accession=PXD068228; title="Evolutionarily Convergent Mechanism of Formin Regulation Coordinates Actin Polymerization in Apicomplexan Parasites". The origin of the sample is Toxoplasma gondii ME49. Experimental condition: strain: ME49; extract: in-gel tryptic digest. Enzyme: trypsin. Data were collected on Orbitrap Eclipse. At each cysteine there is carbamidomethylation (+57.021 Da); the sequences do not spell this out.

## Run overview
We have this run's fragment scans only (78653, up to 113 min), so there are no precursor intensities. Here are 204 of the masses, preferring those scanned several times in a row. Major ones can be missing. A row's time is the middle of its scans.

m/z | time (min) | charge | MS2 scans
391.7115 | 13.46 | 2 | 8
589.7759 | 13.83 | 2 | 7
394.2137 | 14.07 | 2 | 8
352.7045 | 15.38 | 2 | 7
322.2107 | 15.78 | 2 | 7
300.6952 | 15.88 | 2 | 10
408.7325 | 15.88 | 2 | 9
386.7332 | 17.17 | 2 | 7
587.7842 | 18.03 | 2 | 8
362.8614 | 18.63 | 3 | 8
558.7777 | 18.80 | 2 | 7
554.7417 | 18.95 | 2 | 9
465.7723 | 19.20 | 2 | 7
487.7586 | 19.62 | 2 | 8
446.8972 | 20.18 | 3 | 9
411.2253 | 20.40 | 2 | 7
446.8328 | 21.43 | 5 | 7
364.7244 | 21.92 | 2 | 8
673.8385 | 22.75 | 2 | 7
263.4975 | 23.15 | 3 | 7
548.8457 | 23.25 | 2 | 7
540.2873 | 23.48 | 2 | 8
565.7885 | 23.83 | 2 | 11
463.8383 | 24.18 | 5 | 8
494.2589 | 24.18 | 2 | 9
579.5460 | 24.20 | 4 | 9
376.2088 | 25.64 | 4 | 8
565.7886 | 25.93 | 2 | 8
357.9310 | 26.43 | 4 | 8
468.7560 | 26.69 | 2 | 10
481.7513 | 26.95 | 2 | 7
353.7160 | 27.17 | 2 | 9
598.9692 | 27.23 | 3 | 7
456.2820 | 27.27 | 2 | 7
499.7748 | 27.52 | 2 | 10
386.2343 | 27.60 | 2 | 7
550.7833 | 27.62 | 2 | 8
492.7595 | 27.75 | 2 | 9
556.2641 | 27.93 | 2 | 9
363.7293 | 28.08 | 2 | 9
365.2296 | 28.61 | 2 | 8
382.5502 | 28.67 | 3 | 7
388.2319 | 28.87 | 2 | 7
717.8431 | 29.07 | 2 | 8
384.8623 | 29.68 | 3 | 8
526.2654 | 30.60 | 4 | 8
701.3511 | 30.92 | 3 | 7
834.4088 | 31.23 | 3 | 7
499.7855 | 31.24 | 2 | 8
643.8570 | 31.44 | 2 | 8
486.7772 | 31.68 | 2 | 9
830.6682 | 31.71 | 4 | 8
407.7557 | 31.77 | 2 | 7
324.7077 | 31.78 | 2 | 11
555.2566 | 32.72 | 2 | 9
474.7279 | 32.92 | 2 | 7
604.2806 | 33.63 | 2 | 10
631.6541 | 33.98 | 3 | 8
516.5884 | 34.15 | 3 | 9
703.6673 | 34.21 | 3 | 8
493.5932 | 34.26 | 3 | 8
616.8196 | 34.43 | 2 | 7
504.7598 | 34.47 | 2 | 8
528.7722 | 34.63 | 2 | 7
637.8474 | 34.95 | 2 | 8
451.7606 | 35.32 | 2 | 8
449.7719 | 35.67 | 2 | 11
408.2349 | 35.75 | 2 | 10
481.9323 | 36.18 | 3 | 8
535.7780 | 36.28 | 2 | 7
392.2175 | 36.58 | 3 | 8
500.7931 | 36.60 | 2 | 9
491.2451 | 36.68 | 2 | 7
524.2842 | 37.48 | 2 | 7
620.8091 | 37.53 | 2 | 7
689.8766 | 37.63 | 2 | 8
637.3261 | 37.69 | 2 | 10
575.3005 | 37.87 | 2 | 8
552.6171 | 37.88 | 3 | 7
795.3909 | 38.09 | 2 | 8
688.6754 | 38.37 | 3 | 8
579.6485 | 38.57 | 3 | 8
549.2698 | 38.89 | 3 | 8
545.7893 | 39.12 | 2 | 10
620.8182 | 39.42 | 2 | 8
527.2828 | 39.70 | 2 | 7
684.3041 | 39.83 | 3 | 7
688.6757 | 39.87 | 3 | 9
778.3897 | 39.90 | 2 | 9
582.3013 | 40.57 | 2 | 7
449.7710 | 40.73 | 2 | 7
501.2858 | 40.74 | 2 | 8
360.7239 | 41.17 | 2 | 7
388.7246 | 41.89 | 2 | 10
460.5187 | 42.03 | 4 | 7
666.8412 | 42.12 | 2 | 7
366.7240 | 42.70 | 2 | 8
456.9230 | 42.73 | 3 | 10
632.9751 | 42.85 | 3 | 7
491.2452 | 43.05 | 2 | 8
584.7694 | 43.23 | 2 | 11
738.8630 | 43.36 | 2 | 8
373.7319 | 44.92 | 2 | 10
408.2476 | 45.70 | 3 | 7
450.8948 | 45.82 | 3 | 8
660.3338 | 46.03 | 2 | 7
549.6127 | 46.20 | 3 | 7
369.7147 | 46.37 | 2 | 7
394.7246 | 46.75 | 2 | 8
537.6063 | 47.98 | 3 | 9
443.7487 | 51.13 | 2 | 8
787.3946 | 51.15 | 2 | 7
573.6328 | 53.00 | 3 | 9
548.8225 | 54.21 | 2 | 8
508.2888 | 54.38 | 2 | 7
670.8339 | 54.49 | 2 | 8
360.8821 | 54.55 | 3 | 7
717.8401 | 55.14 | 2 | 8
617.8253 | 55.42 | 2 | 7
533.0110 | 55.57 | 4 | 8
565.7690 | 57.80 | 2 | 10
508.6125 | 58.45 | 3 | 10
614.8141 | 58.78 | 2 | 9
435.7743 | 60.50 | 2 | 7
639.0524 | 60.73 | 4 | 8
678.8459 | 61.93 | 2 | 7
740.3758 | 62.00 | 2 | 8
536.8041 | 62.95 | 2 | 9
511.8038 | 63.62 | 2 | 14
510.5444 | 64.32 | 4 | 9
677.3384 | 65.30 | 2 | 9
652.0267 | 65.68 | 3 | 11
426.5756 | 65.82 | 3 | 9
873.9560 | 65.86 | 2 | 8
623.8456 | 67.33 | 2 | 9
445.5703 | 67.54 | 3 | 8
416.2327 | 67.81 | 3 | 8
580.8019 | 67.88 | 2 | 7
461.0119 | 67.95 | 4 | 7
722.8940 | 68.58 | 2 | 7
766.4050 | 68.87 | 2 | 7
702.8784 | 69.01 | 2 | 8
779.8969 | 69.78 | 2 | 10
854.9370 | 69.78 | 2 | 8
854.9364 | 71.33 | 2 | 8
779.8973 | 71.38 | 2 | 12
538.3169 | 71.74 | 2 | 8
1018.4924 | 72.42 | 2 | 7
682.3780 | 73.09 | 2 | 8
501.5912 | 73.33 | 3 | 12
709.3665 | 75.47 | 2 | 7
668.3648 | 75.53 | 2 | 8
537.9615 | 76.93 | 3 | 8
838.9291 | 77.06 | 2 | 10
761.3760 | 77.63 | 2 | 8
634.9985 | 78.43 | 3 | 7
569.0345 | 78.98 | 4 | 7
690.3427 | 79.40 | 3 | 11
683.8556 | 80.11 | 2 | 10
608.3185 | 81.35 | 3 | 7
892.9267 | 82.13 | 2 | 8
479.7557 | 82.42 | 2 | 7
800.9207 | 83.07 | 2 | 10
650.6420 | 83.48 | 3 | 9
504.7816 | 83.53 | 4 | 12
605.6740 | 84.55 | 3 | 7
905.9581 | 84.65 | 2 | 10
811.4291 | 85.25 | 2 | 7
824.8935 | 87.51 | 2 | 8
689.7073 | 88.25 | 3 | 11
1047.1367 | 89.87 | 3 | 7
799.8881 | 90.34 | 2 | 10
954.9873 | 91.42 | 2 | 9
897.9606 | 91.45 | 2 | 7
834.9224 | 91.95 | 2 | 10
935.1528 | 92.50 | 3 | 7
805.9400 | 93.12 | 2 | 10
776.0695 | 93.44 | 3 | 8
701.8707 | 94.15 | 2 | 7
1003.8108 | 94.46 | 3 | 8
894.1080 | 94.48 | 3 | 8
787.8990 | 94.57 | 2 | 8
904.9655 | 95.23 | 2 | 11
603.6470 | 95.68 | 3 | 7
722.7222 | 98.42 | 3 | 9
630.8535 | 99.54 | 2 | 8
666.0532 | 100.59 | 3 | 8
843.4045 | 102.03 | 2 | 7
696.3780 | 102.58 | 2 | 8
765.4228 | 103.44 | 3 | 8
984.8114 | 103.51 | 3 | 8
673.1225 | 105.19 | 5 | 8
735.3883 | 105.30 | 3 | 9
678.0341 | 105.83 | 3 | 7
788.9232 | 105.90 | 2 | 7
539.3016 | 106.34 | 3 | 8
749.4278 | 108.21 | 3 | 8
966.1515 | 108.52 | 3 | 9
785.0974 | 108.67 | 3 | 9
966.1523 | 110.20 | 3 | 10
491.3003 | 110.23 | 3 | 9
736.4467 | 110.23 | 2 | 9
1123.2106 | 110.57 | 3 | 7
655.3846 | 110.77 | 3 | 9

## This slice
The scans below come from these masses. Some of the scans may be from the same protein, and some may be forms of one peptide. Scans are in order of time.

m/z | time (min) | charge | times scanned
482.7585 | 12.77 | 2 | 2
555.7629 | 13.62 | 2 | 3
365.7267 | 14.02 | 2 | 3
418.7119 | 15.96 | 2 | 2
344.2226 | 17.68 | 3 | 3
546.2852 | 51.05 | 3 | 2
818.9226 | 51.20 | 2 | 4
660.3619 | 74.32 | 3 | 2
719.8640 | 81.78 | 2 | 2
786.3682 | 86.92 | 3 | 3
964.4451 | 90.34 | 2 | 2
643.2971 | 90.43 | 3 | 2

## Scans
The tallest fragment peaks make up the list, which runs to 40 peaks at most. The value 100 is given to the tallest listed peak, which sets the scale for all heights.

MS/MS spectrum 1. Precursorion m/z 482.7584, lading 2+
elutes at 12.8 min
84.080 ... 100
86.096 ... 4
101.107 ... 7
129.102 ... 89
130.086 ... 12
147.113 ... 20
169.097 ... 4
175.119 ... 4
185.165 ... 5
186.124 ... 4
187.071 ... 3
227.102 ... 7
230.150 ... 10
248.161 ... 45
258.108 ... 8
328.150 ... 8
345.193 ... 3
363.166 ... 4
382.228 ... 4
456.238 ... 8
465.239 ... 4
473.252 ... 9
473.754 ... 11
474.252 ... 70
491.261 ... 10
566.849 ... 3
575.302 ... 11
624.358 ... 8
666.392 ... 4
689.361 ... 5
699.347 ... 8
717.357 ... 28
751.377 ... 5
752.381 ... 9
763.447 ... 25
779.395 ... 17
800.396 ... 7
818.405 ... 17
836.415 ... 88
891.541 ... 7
Peak assignments: 84.080 immonium K-NH3; 129.102 y1-H2O; 836.415 y8; 474.252 y4; 248.161 y2; 717.357 b7; 147.113 y1; 779.395 y7; 818.405 b8; 130.086 y1-NH3; 575.302 y5; 473.754 parent-H2O++; 491.261 b5; 230.150 y2-H2O; 473.252 b5-H2O; 699.347 b7-H2O; 328.150 internal-TPE; 800.396 b8-H2O; 227.102 internal-PE; 101.107 a1; 689.361 a7; 169.097 b2-NH3; 363.166 internal-GGFT; 186.124 b2
ID: KGGFTPETK, secure, 99%
From: Transmembrane protein (TGME49_226580, S8G616)

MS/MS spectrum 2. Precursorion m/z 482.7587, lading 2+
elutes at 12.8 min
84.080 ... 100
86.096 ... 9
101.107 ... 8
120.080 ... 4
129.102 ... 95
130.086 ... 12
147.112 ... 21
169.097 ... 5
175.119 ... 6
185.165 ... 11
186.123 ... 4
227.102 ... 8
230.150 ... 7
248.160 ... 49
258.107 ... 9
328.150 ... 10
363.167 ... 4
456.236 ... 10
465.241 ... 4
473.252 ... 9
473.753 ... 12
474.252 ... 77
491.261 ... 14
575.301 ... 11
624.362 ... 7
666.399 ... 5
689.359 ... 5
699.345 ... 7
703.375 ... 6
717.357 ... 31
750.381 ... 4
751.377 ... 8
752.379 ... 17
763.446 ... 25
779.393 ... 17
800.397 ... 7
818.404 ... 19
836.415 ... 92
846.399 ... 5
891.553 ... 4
The same precursor as scan 1 and at about the same time. Shared peaks include scan 1's b7, b8, y1, y2, y4, y5, y7 and y8.
Peak assignments: 84.080 immonium K-NH3; 129.102 y1-H2O; 836.415 y8; 474.252 y4; 248.160 y2; 717.357 b7; 147.112 y1; 818.404 b8; 779.393 y7; 491.261 b5; 473.753 parent-H2O++; 130.086 y1-NH3; 575.301 y5; 328.150 internal-TPE; 473.252 b5-H2O; 101.107 a1; 227.102 internal-PE; 230.150 y2-H2O; 699.345 b7-H2O; 800.397 b8-H2O; 169.097 b2-NH3; 689.359 a7; 186.123 b2; 120.080 immonium F; 363.167 internal-GGFT
ID: KGGFTPETK, secure, 99%
From: Transmembrane protein (TGME49_226580, S8G616)

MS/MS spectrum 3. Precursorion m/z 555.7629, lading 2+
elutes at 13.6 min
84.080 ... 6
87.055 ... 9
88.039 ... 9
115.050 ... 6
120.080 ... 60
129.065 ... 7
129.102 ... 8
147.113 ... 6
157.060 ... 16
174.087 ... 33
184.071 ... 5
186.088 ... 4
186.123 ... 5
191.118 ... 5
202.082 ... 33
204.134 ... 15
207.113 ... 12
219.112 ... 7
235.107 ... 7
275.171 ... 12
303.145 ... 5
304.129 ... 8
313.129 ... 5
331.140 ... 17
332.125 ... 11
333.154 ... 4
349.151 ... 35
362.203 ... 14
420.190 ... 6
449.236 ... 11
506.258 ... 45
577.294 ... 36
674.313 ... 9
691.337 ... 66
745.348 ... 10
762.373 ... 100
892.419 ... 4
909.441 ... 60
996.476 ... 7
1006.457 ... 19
Peak assignments: 762.373 y9; 691.337 y8; 909.441 y10; 120.080 immonium F; 506.258 y6; 577.294 y7; 349.151 b3; 174.087 a2; 202.082 b2; 331.140 b3-H2O; 204.134 y2; 362.203 y4; 207.113 internal-SF-CO; 275.171 y3; 332.125 b3-NH3; 449.236 y5; 745.348 y9-NH3; 674.313 y8-NH3; 87.055 a1; 129.102 y1-H2O; 996.476 y11; 235.107 internal-SF; 219.112 internal-FA; 129.065 internal-AG; 147.113 y1; 84.080 immonium K-NH3; 420.190 b4; 184.071 b2-H2O; 186.123 y2-H2O; 191.118 internal-FA-CO; 186.088 internal-AN; 333.154 internal-FAN; 892.419 y10-NH3
ID: NSFANAGSSAGK, secure, 99%
From: Transmembrane protein (TGME49_226580, S8G616)

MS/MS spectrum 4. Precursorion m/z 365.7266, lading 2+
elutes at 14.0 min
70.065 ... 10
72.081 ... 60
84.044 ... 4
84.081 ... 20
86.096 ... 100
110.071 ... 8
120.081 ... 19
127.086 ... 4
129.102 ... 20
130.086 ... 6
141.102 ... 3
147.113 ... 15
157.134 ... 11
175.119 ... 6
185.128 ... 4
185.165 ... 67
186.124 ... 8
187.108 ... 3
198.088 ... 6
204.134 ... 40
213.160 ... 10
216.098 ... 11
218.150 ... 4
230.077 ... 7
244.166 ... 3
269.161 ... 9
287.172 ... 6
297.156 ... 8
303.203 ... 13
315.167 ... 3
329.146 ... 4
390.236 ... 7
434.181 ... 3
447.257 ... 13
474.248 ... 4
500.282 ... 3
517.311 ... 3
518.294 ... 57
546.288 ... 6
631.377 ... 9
Peak assignments: 86.096 immonium L/I; 185.165 a2; 72.081 immonium V; 518.294 y6; 204.134 y2; 84.081 immonium K-NH3; 129.102 y1-H2O; 147.113 y1; 303.203 y3; 447.257 y5; 157.134 internal-IA-CO; 216.098 internal-AGS; 213.160 b2; 631.377 y7; 186.124 y2-H2O; 390.236 y4; 130.086 y1-NH3; 198.088 internal-AGS-H2O; 185.128 internal-IA; 500.282 y6-H2O; 315.167 internal-AGSV; 187.108 y2-NH3
ID: VIAGSVGK, secure, 99%
From: Transmembrane protein (TGME49_226580, S8G616)

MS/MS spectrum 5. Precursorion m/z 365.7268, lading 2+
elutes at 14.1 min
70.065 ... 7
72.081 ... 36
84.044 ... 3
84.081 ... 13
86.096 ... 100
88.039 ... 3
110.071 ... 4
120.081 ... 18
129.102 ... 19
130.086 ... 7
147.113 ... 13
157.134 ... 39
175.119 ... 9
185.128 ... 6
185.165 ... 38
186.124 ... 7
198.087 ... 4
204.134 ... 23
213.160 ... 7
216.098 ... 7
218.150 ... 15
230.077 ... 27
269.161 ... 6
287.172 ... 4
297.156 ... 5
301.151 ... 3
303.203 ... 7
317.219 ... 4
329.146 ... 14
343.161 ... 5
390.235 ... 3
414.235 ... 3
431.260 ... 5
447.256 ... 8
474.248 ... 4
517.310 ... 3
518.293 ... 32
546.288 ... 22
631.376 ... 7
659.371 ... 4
Same precursor as scan 4 and at about the same time. Shared peaks include scan 4's b2, y1, y2, y3, y4, y5, y6 and y7.
Peak assignments: 86.096 immonium L/I; 157.134 internal-IA-CO; 185.165 a2; 72.081 immonium V; 518.293 y6; 204.134 y2; 129.102 y1-H2O; 84.081 immonium K-NH3; 147.113 y1; 447.256 y5; 130.086 y1-NH3; 303.203 y3; 186.124 y2-H2O; 631.376 y7; 216.098 internal-AGS; 213.160 b2; 185.128 internal-IA; 198.087 internal-AGS-H2O; 301.151 internal-GSVG; 390.235 y4
ID: VIAGSVGK, secure, 99%
From: Transmembrane protein (TGME49_226580, S8G616)

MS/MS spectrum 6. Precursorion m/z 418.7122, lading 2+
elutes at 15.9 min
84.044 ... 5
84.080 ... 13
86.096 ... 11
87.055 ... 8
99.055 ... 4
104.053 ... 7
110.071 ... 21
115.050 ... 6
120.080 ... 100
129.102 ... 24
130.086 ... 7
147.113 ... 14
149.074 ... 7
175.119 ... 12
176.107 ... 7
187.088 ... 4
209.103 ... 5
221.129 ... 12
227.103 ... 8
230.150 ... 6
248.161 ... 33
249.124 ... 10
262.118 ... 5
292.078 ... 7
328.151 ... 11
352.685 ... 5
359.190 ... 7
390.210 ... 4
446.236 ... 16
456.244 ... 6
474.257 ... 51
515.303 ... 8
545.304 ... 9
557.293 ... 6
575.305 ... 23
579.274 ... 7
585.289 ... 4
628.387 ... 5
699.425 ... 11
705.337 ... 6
Compared with scan 1, this peptide measures about 128.09 Da lighter. Shared peaks include scan 1's y1, y2, y4 and y5.
Peak assignments: 120.080 immonium F; 474.257 y4; 248.161 y2; 129.102 y1-H2O; 575.305 y5; 147.113 y1; 84.080 immonium K-NH3; 221.129 internal-FT-CO; 328.151 internal-TPE; 249.124 internal-FT; 227.103 internal-PE; 87.055 a2; 130.086 y1-NH3; 359.190 y3-H2O; 230.150 y2-H2O; 557.293 y5-H2O; 456.244 y4-H2O; 705.337 y6-NH3; 115.050 b2; 352.685 y6-H2O++; 262.118 b3; 84.044 immonium E-H2O
ID: GGFTPETK, secure, 99%
From: Transmembrane protein (TGME49_226580, S8G616)

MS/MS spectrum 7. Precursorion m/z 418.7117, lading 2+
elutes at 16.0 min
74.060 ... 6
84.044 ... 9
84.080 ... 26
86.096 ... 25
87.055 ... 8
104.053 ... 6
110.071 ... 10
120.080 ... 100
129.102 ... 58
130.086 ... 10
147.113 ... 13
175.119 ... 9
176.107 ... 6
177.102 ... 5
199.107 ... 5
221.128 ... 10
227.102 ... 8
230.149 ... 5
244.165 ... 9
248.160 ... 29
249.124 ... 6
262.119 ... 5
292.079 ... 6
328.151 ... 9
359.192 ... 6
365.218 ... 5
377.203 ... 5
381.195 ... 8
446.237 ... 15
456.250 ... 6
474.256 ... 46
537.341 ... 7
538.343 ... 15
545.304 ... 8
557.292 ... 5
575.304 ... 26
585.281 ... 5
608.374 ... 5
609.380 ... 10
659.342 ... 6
Same precursor as scan 6 and at about the same time. The peaks in common include scan 6's b3, y1, y2, y4 and y5.
Peak assignments: 120.080 immonium F; 129.102 y1-H2O; 474.256 y4; 248.160 y2; 84.080 immonium K-NH3; 575.304 y5; 147.113 y1; 221.128 internal-FT-CO; 130.086 y1-NH3; 328.151 internal-TPE; 84.044 immonium E-H2O; 87.055 a2; 381.195 y7-H2O++; 227.102 internal-PE; 249.124 internal-FT; 74.060 immonium T; 456.250 y4-H2O; 359.192 y3-H2O; 557.292 y5-H2O; 262.119 b3; 230.149 y2-H2O; 377.203 y3; 199.107 internal-TP
ID: GGFTPETK, secure, 99%
From: Transmembrane protein (TGME49_226580, S8G616)

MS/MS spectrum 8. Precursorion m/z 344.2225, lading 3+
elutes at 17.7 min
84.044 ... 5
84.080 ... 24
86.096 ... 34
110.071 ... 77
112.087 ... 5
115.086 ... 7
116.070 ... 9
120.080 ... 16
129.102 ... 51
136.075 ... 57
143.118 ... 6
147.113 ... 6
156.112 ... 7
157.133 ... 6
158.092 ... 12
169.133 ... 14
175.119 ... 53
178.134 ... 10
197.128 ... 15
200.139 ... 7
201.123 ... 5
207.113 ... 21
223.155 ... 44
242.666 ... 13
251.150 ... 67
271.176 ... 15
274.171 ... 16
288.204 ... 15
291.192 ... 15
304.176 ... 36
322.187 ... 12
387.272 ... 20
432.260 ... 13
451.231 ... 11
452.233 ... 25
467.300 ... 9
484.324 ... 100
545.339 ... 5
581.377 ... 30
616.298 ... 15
Peak assignments: 484.324 y4; 110.071 immonium H; 251.150 b2; 175.119 y1; 223.155 a2; 304.176 b3-H2O; 86.096 immonium L/I; 581.377 y5; 84.080 immonium K-NH3; 387.272 y3; 274.171 b5++; 271.176 y2-NH3; 291.192 y5++; 197.128 internal-PV; 288.204 y2; 169.133 internal-PV-CO; 242.666 y4++; 322.187 b3; 158.092 y1-NH3; 467.300 y4-NH3; 200.139 internal-AK; 112.087 immonium R-NH3
ID: HLAKPPVLR, secure, 99%
From: Transmembrane protein (TGME49_226580, S8G616)

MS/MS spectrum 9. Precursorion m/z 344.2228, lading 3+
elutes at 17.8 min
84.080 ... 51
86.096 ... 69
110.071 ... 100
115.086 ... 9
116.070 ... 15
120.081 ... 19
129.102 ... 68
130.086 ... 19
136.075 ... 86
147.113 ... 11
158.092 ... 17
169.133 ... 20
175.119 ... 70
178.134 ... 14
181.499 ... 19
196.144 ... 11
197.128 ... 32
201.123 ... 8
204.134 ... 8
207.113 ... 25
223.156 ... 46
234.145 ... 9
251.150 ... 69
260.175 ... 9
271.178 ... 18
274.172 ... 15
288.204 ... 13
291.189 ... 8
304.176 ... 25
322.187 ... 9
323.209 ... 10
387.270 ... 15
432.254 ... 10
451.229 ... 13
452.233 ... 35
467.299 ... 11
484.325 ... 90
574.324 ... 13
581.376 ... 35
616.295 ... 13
The same precursor as scan 8 and at about the same time. Recurring here: scan 8's b3, b5++, y1, y2, y3, y4, y5 and y5++.
Peak assignments: 110.071 immonium H; 484.325 y4; 175.119 y1; 86.096 immonium L/I; 251.150 b2; 84.080 immonium K-NH3; 223.156 a2; 581.376 y5; 197.128 internal-PV; 304.176 b3-H2O; 169.133 internal-PV-CO; 271.178 y2-NH3; 158.092 y1-NH3; 387.270 y3; 274.172 b5++; 288.204 y2; 467.299 y4-NH3; 323.209 internal-KPP; 322.187 b3; 291.189 y5++
ID: HLAKPPVLR, secure, 99%
From: Transmembrane protein (TGME49_226580, S8G616)

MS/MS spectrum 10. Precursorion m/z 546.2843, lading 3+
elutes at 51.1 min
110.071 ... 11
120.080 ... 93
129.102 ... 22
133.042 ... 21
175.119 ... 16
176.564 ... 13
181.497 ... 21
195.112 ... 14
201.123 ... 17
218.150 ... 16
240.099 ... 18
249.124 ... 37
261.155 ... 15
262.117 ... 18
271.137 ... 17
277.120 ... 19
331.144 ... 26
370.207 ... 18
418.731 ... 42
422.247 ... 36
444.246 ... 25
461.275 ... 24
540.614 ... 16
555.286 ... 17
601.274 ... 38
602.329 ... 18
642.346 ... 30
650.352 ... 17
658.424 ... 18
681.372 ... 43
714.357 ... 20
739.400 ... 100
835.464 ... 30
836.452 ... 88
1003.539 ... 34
Peak assignments: 739.400 y7; 836.452 y8; 418.731 y8++; 601.274 b6; 642.346 y6; 331.144 b3; 444.246 y4; 129.102 y1-H2O; 133.042 immonium C(cam); 714.357 b7; 370.207 y7++; 201.123 y2-NH3; 540.614 parent-NH3+++; 218.150 y2; 195.112 internal-PP
ID: VACVGNISPPPTPEAK, secure, 99%
From: Transmembrane protein (TGME49_226580, S8G616)

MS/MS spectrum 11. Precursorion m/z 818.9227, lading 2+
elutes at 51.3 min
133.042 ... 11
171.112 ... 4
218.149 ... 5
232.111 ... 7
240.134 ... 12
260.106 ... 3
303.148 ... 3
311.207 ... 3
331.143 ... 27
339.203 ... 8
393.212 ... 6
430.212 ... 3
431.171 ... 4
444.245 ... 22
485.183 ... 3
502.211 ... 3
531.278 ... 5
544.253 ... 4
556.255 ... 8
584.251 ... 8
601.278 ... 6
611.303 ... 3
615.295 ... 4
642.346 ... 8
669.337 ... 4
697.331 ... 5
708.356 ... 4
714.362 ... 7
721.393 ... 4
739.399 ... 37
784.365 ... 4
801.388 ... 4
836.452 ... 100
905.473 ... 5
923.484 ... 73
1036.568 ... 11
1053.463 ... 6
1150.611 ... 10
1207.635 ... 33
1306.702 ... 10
Same neutral mass as scan 10, in a different charge state and at about the same time. Shared peaks include scan 10's b3, b6, b7, y2, y4, y6, y7 and y8.
Peak assignments: 836.452 y8; 923.484 y9; 739.399 y7; 1207.635 y12; 331.143 b3; 444.245 y4; 1036.568 y10; 133.042 immonium C(cam); 1306.702 y13; 1150.611 y11; 584.251 b6-NH3; 642.346 y6; 232.111 internal-CV-CO; 714.362 b7; 601.278 b6; 393.212 internal-PPPT; 905.473 y9-H2O; 218.149 y2; 697.331 b7-NH3; 171.112 b2; 801.388 b8; 431.171 internal-CVGN; 721.393 y7-H2O; 784.365 b8-NH3; 430.212 b4; 260.106 internal-CV; 303.148 a3
ID: VACVGNISPPPTPEAK, secure, 99%
From: Transmembrane protein (TGME49_226580, S8G616)

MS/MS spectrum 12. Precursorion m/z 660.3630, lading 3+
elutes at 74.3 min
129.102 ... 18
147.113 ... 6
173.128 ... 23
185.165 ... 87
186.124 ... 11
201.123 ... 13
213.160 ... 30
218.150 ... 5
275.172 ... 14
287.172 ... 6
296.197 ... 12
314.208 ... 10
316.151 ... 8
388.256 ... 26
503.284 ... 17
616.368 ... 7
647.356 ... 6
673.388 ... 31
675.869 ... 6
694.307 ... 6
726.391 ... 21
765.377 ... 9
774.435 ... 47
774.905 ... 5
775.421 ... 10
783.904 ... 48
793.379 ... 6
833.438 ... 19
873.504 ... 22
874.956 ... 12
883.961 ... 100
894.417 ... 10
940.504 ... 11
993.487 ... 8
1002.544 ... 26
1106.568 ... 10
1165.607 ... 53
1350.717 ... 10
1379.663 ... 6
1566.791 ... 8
Peak assignments: 883.961 y17++; 185.165 a2; 1165.607 y11; 783.904 y15++; 774.435 y8; 673.388 y7; 213.160 b2; 1002.544 y10; 388.256 y4; 873.504 y9; 726.391 y14++; 833.438 y16++; 129.102 y1-H2O; 503.284 y5; 275.172 y3; 201.123 y2-NH3; 296.197 b3-H2O; 874.956 y17-H2O++; 186.124 internal-GK; 940.504 y18++; 314.208 b3; 1350.717 y13; 1106.568 b10; 1566.791 y15; 316.151 internal-TVD; 616.368 y6; 647.356 y12++; 675.869 y13++; 147.113 y1; 287.172 internal-TGK; 218.150 y2; 774.905 y15-H2O++
ID: VITVDTGKYEVTGIDLGAK, secure, 99%
From: Transmembrane protein (TGME49_226580, S8G616)

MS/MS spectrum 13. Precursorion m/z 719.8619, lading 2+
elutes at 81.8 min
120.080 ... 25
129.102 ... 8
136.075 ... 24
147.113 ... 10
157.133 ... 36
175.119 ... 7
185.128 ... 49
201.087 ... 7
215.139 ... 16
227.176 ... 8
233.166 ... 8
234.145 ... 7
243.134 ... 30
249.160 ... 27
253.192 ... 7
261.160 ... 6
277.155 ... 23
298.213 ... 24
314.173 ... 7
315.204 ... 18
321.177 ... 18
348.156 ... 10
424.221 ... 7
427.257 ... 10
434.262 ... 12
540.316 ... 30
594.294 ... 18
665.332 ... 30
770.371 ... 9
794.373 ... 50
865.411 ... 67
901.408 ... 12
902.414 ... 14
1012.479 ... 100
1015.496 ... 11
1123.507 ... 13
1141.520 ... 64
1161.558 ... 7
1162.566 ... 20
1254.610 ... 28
Peak assignments: 1012.479 y9; 865.411 y8; 1141.520 y10; 794.373 y7; 185.128 b2; 157.133 a2; 243.134 internal-LE; 665.332 y6; 1254.610 y11; 120.080 immonium F; 298.213 b3; 321.177 y3; 594.294 y5; 215.139 internal-LE-CO; 1123.507 y10-H2O; 434.262 y4; 348.156 internal-EFA; 427.257 b4; 147.113 y1; 129.102 y1-H2O; 227.176 internal-LL; 234.145 y2; 201.087 internal-AE
ID: ALLEFAEACISSK, probable, 90%
From: Transmembrane protein (TGME49_226580, S8G616)

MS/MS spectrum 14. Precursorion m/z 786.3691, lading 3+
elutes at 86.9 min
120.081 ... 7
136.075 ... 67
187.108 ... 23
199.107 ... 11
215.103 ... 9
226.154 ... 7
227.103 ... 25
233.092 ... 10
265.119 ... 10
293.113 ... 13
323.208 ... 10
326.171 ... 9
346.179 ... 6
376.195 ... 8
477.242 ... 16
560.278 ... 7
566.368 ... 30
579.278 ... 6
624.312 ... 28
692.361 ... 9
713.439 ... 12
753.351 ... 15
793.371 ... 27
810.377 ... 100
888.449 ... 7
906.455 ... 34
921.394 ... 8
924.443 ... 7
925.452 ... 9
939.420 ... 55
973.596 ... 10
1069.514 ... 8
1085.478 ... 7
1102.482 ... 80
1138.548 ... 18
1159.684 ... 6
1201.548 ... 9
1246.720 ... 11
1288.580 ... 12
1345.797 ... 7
Peak assignments: 810.377 y7; 1102.482 y9; 136.075 immonium Y; 939.420 y8; 906.455 b8; 624.312 y5; 793.371 b7; 187.108 a2; 1138.548 b10-H2O; 477.242 y4; 753.351 y6; 293.113 internal-YE; 1288.580 y11; 265.119 internal-YE-CO; 215.103 b2; 1201.548 y10; 921.394 y8-H2O; 376.195 y3; 1069.514 b9; 120.081 immonium F; 888.449 b8-H2O
ID: DVSKDTFIYSVYEGEFTNSR, secure, 99%
From: Transmembrane protein (TGME49_226580, S8G616)

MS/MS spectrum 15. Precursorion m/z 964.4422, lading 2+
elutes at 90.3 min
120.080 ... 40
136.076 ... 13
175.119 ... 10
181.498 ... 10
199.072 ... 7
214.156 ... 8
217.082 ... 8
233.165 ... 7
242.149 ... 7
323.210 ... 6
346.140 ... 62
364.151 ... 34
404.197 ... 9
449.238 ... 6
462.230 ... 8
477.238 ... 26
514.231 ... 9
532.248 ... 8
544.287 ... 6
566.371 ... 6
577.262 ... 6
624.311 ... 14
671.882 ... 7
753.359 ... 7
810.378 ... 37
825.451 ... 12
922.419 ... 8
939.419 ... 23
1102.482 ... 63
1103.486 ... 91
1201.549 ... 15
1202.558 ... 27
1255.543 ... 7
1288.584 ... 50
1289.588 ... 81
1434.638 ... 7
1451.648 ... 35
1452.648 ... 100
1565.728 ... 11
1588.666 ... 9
Compared with scan 14, the neutral mass is about 429.22 Da lighter. Recurring here: scan 14's y5, y6, y7, y8, y9, y10 and y11. Shifted by that mass: scan 14's b7 to 364.151 (b3 here), b8 to 477.238 (b4 here).
Peak assignments: 1102.482 y9; 346.140 b3-H2O; 1288.584 y11; 120.080 immonium F; 810.378 y7; 1451.648 b12; 364.151 b3; 477.238 b4; 939.419 y8; 1201.549 y10; 624.311 y5; 136.076 immonium Y; 175.119 y1; 217.082 b2; 1434.638 y12-NH3; 753.359 y6; 199.072 b2-H2O; 449.238 a4
ID: DTFIYSVYEGEFTNSR, secure, 99%
From: Transmembrane protein (TGME49_226580, S8G616)

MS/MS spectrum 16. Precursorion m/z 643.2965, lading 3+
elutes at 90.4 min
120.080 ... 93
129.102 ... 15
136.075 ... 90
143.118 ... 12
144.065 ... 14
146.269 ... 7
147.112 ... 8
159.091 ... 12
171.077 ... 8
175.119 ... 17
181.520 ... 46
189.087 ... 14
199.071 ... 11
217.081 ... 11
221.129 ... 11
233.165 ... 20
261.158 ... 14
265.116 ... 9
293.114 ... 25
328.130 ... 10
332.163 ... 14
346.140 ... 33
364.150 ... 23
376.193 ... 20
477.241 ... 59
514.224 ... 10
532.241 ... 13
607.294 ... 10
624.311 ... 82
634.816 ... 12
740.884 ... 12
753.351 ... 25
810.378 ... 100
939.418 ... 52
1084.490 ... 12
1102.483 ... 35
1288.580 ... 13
Same neutral mass as scan 15, in a different charge state and at about the same time. Shared peaks include that scan's b3, y1, y5, y6, y7, y8, y9 and y11.
Peak assignments: 810.378 y7; 120.080 immonium F; 136.075 immonium Y; 624.311 y5; 939.418 y8; 1102.483 y9; 346.140 b3-H2O; 293.114 internal-YE; 753.351 y6; 364.150 b3; 233.165 internal-FI-CO; 376.193 y3; 175.119 y1; 261.158 internal-FI; 189.087 a2; 1288.580 y11; 199.071 b2-H2O; 217.081 b2
ID: DTFIYSVYEGEFTNSR, secure, 99%
From: Transmembrane protein (TGME49_226580, S8G616)

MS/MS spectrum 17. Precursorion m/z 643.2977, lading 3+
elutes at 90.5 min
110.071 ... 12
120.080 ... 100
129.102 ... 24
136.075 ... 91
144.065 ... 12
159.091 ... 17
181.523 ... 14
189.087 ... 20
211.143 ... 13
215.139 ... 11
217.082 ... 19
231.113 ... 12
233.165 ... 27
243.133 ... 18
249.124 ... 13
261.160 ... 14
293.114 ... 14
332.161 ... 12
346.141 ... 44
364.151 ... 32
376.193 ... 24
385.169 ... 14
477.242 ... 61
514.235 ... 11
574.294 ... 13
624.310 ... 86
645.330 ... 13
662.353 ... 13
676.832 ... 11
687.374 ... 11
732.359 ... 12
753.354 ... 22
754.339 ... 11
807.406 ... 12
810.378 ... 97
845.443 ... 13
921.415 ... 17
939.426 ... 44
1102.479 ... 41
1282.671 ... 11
The same neutral mass as scan 15, at another charge and at about the same time. The peaks in common include scan 15's b2, b3, y5, y6, y7, y8 and y9.
Peak assignments: 120.080 immonium F; 810.378 y7; 136.075 immonium Y; 624.310 y5; 346.141 b3-H2O; 939.426 y8; 1102.479 y9; 364.151 b3; 233.165 internal-FI-CO; 376.193 y3; 753.354 y6; 189.087 a2; 217.082 b2; 921.415 y8-H2O; 261.160 internal-FI; 293.114 internal-YE; 249.124 internal-TF; 231.113 internal-TF-H2O
ID: DTFIYSVYEGEFTNSR, secure, 99%
From: Transmembrane protein (TGME49_226580, S8G616)

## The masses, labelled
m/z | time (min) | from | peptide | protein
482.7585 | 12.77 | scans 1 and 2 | KGGFTPETK | Transmembrane protein (S8G616)
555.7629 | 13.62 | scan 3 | NSFANAGSSAGK | Transmembrane protein (S8G616)
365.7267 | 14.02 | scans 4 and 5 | VIAGSVGK | Transmembrane protein (S8G616)
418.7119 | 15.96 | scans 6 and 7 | GGFTPETK | Transmembrane protein (S8G616)
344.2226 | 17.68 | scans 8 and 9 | HLAKPPVLR | Transmembrane protein (S8G616)
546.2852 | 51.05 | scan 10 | VACVGNISPPPTPEAK | Transmembrane protein (S8G616)
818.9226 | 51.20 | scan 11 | VACVGNISPPPTPEAK | Transmembrane protein (S8G616)
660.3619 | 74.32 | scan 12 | VITVDTGKYEVTGIDLGAK | Transmembrane protein (S8G616)
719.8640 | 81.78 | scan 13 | ALLEFAEACISSK | Transmembrane protein (S8G616)
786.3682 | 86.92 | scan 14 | DVSKDTFIYSVYEGEFTNSR | Transmembrane protein (S8G616)
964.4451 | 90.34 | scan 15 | DTFIYSVYEGEFTNSR | Transmembrane protein (S8G616)
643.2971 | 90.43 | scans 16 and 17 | DTFIYSVYEGEFTNSR | Transmembrane protein (S8G616)

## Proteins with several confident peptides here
- Scans 1, 2, 3, 4, 5, 6, 7, 8, 9, 10, 11, 12, 13, 14, 15, 16 and 17: 10 peptides of Transmembrane protein (TGME49_226580, S8G616). These scans cover residues 242-250, 253-260, 269-287, 294-309, 313-345, 353-361 and 363-374 of its 380 residues.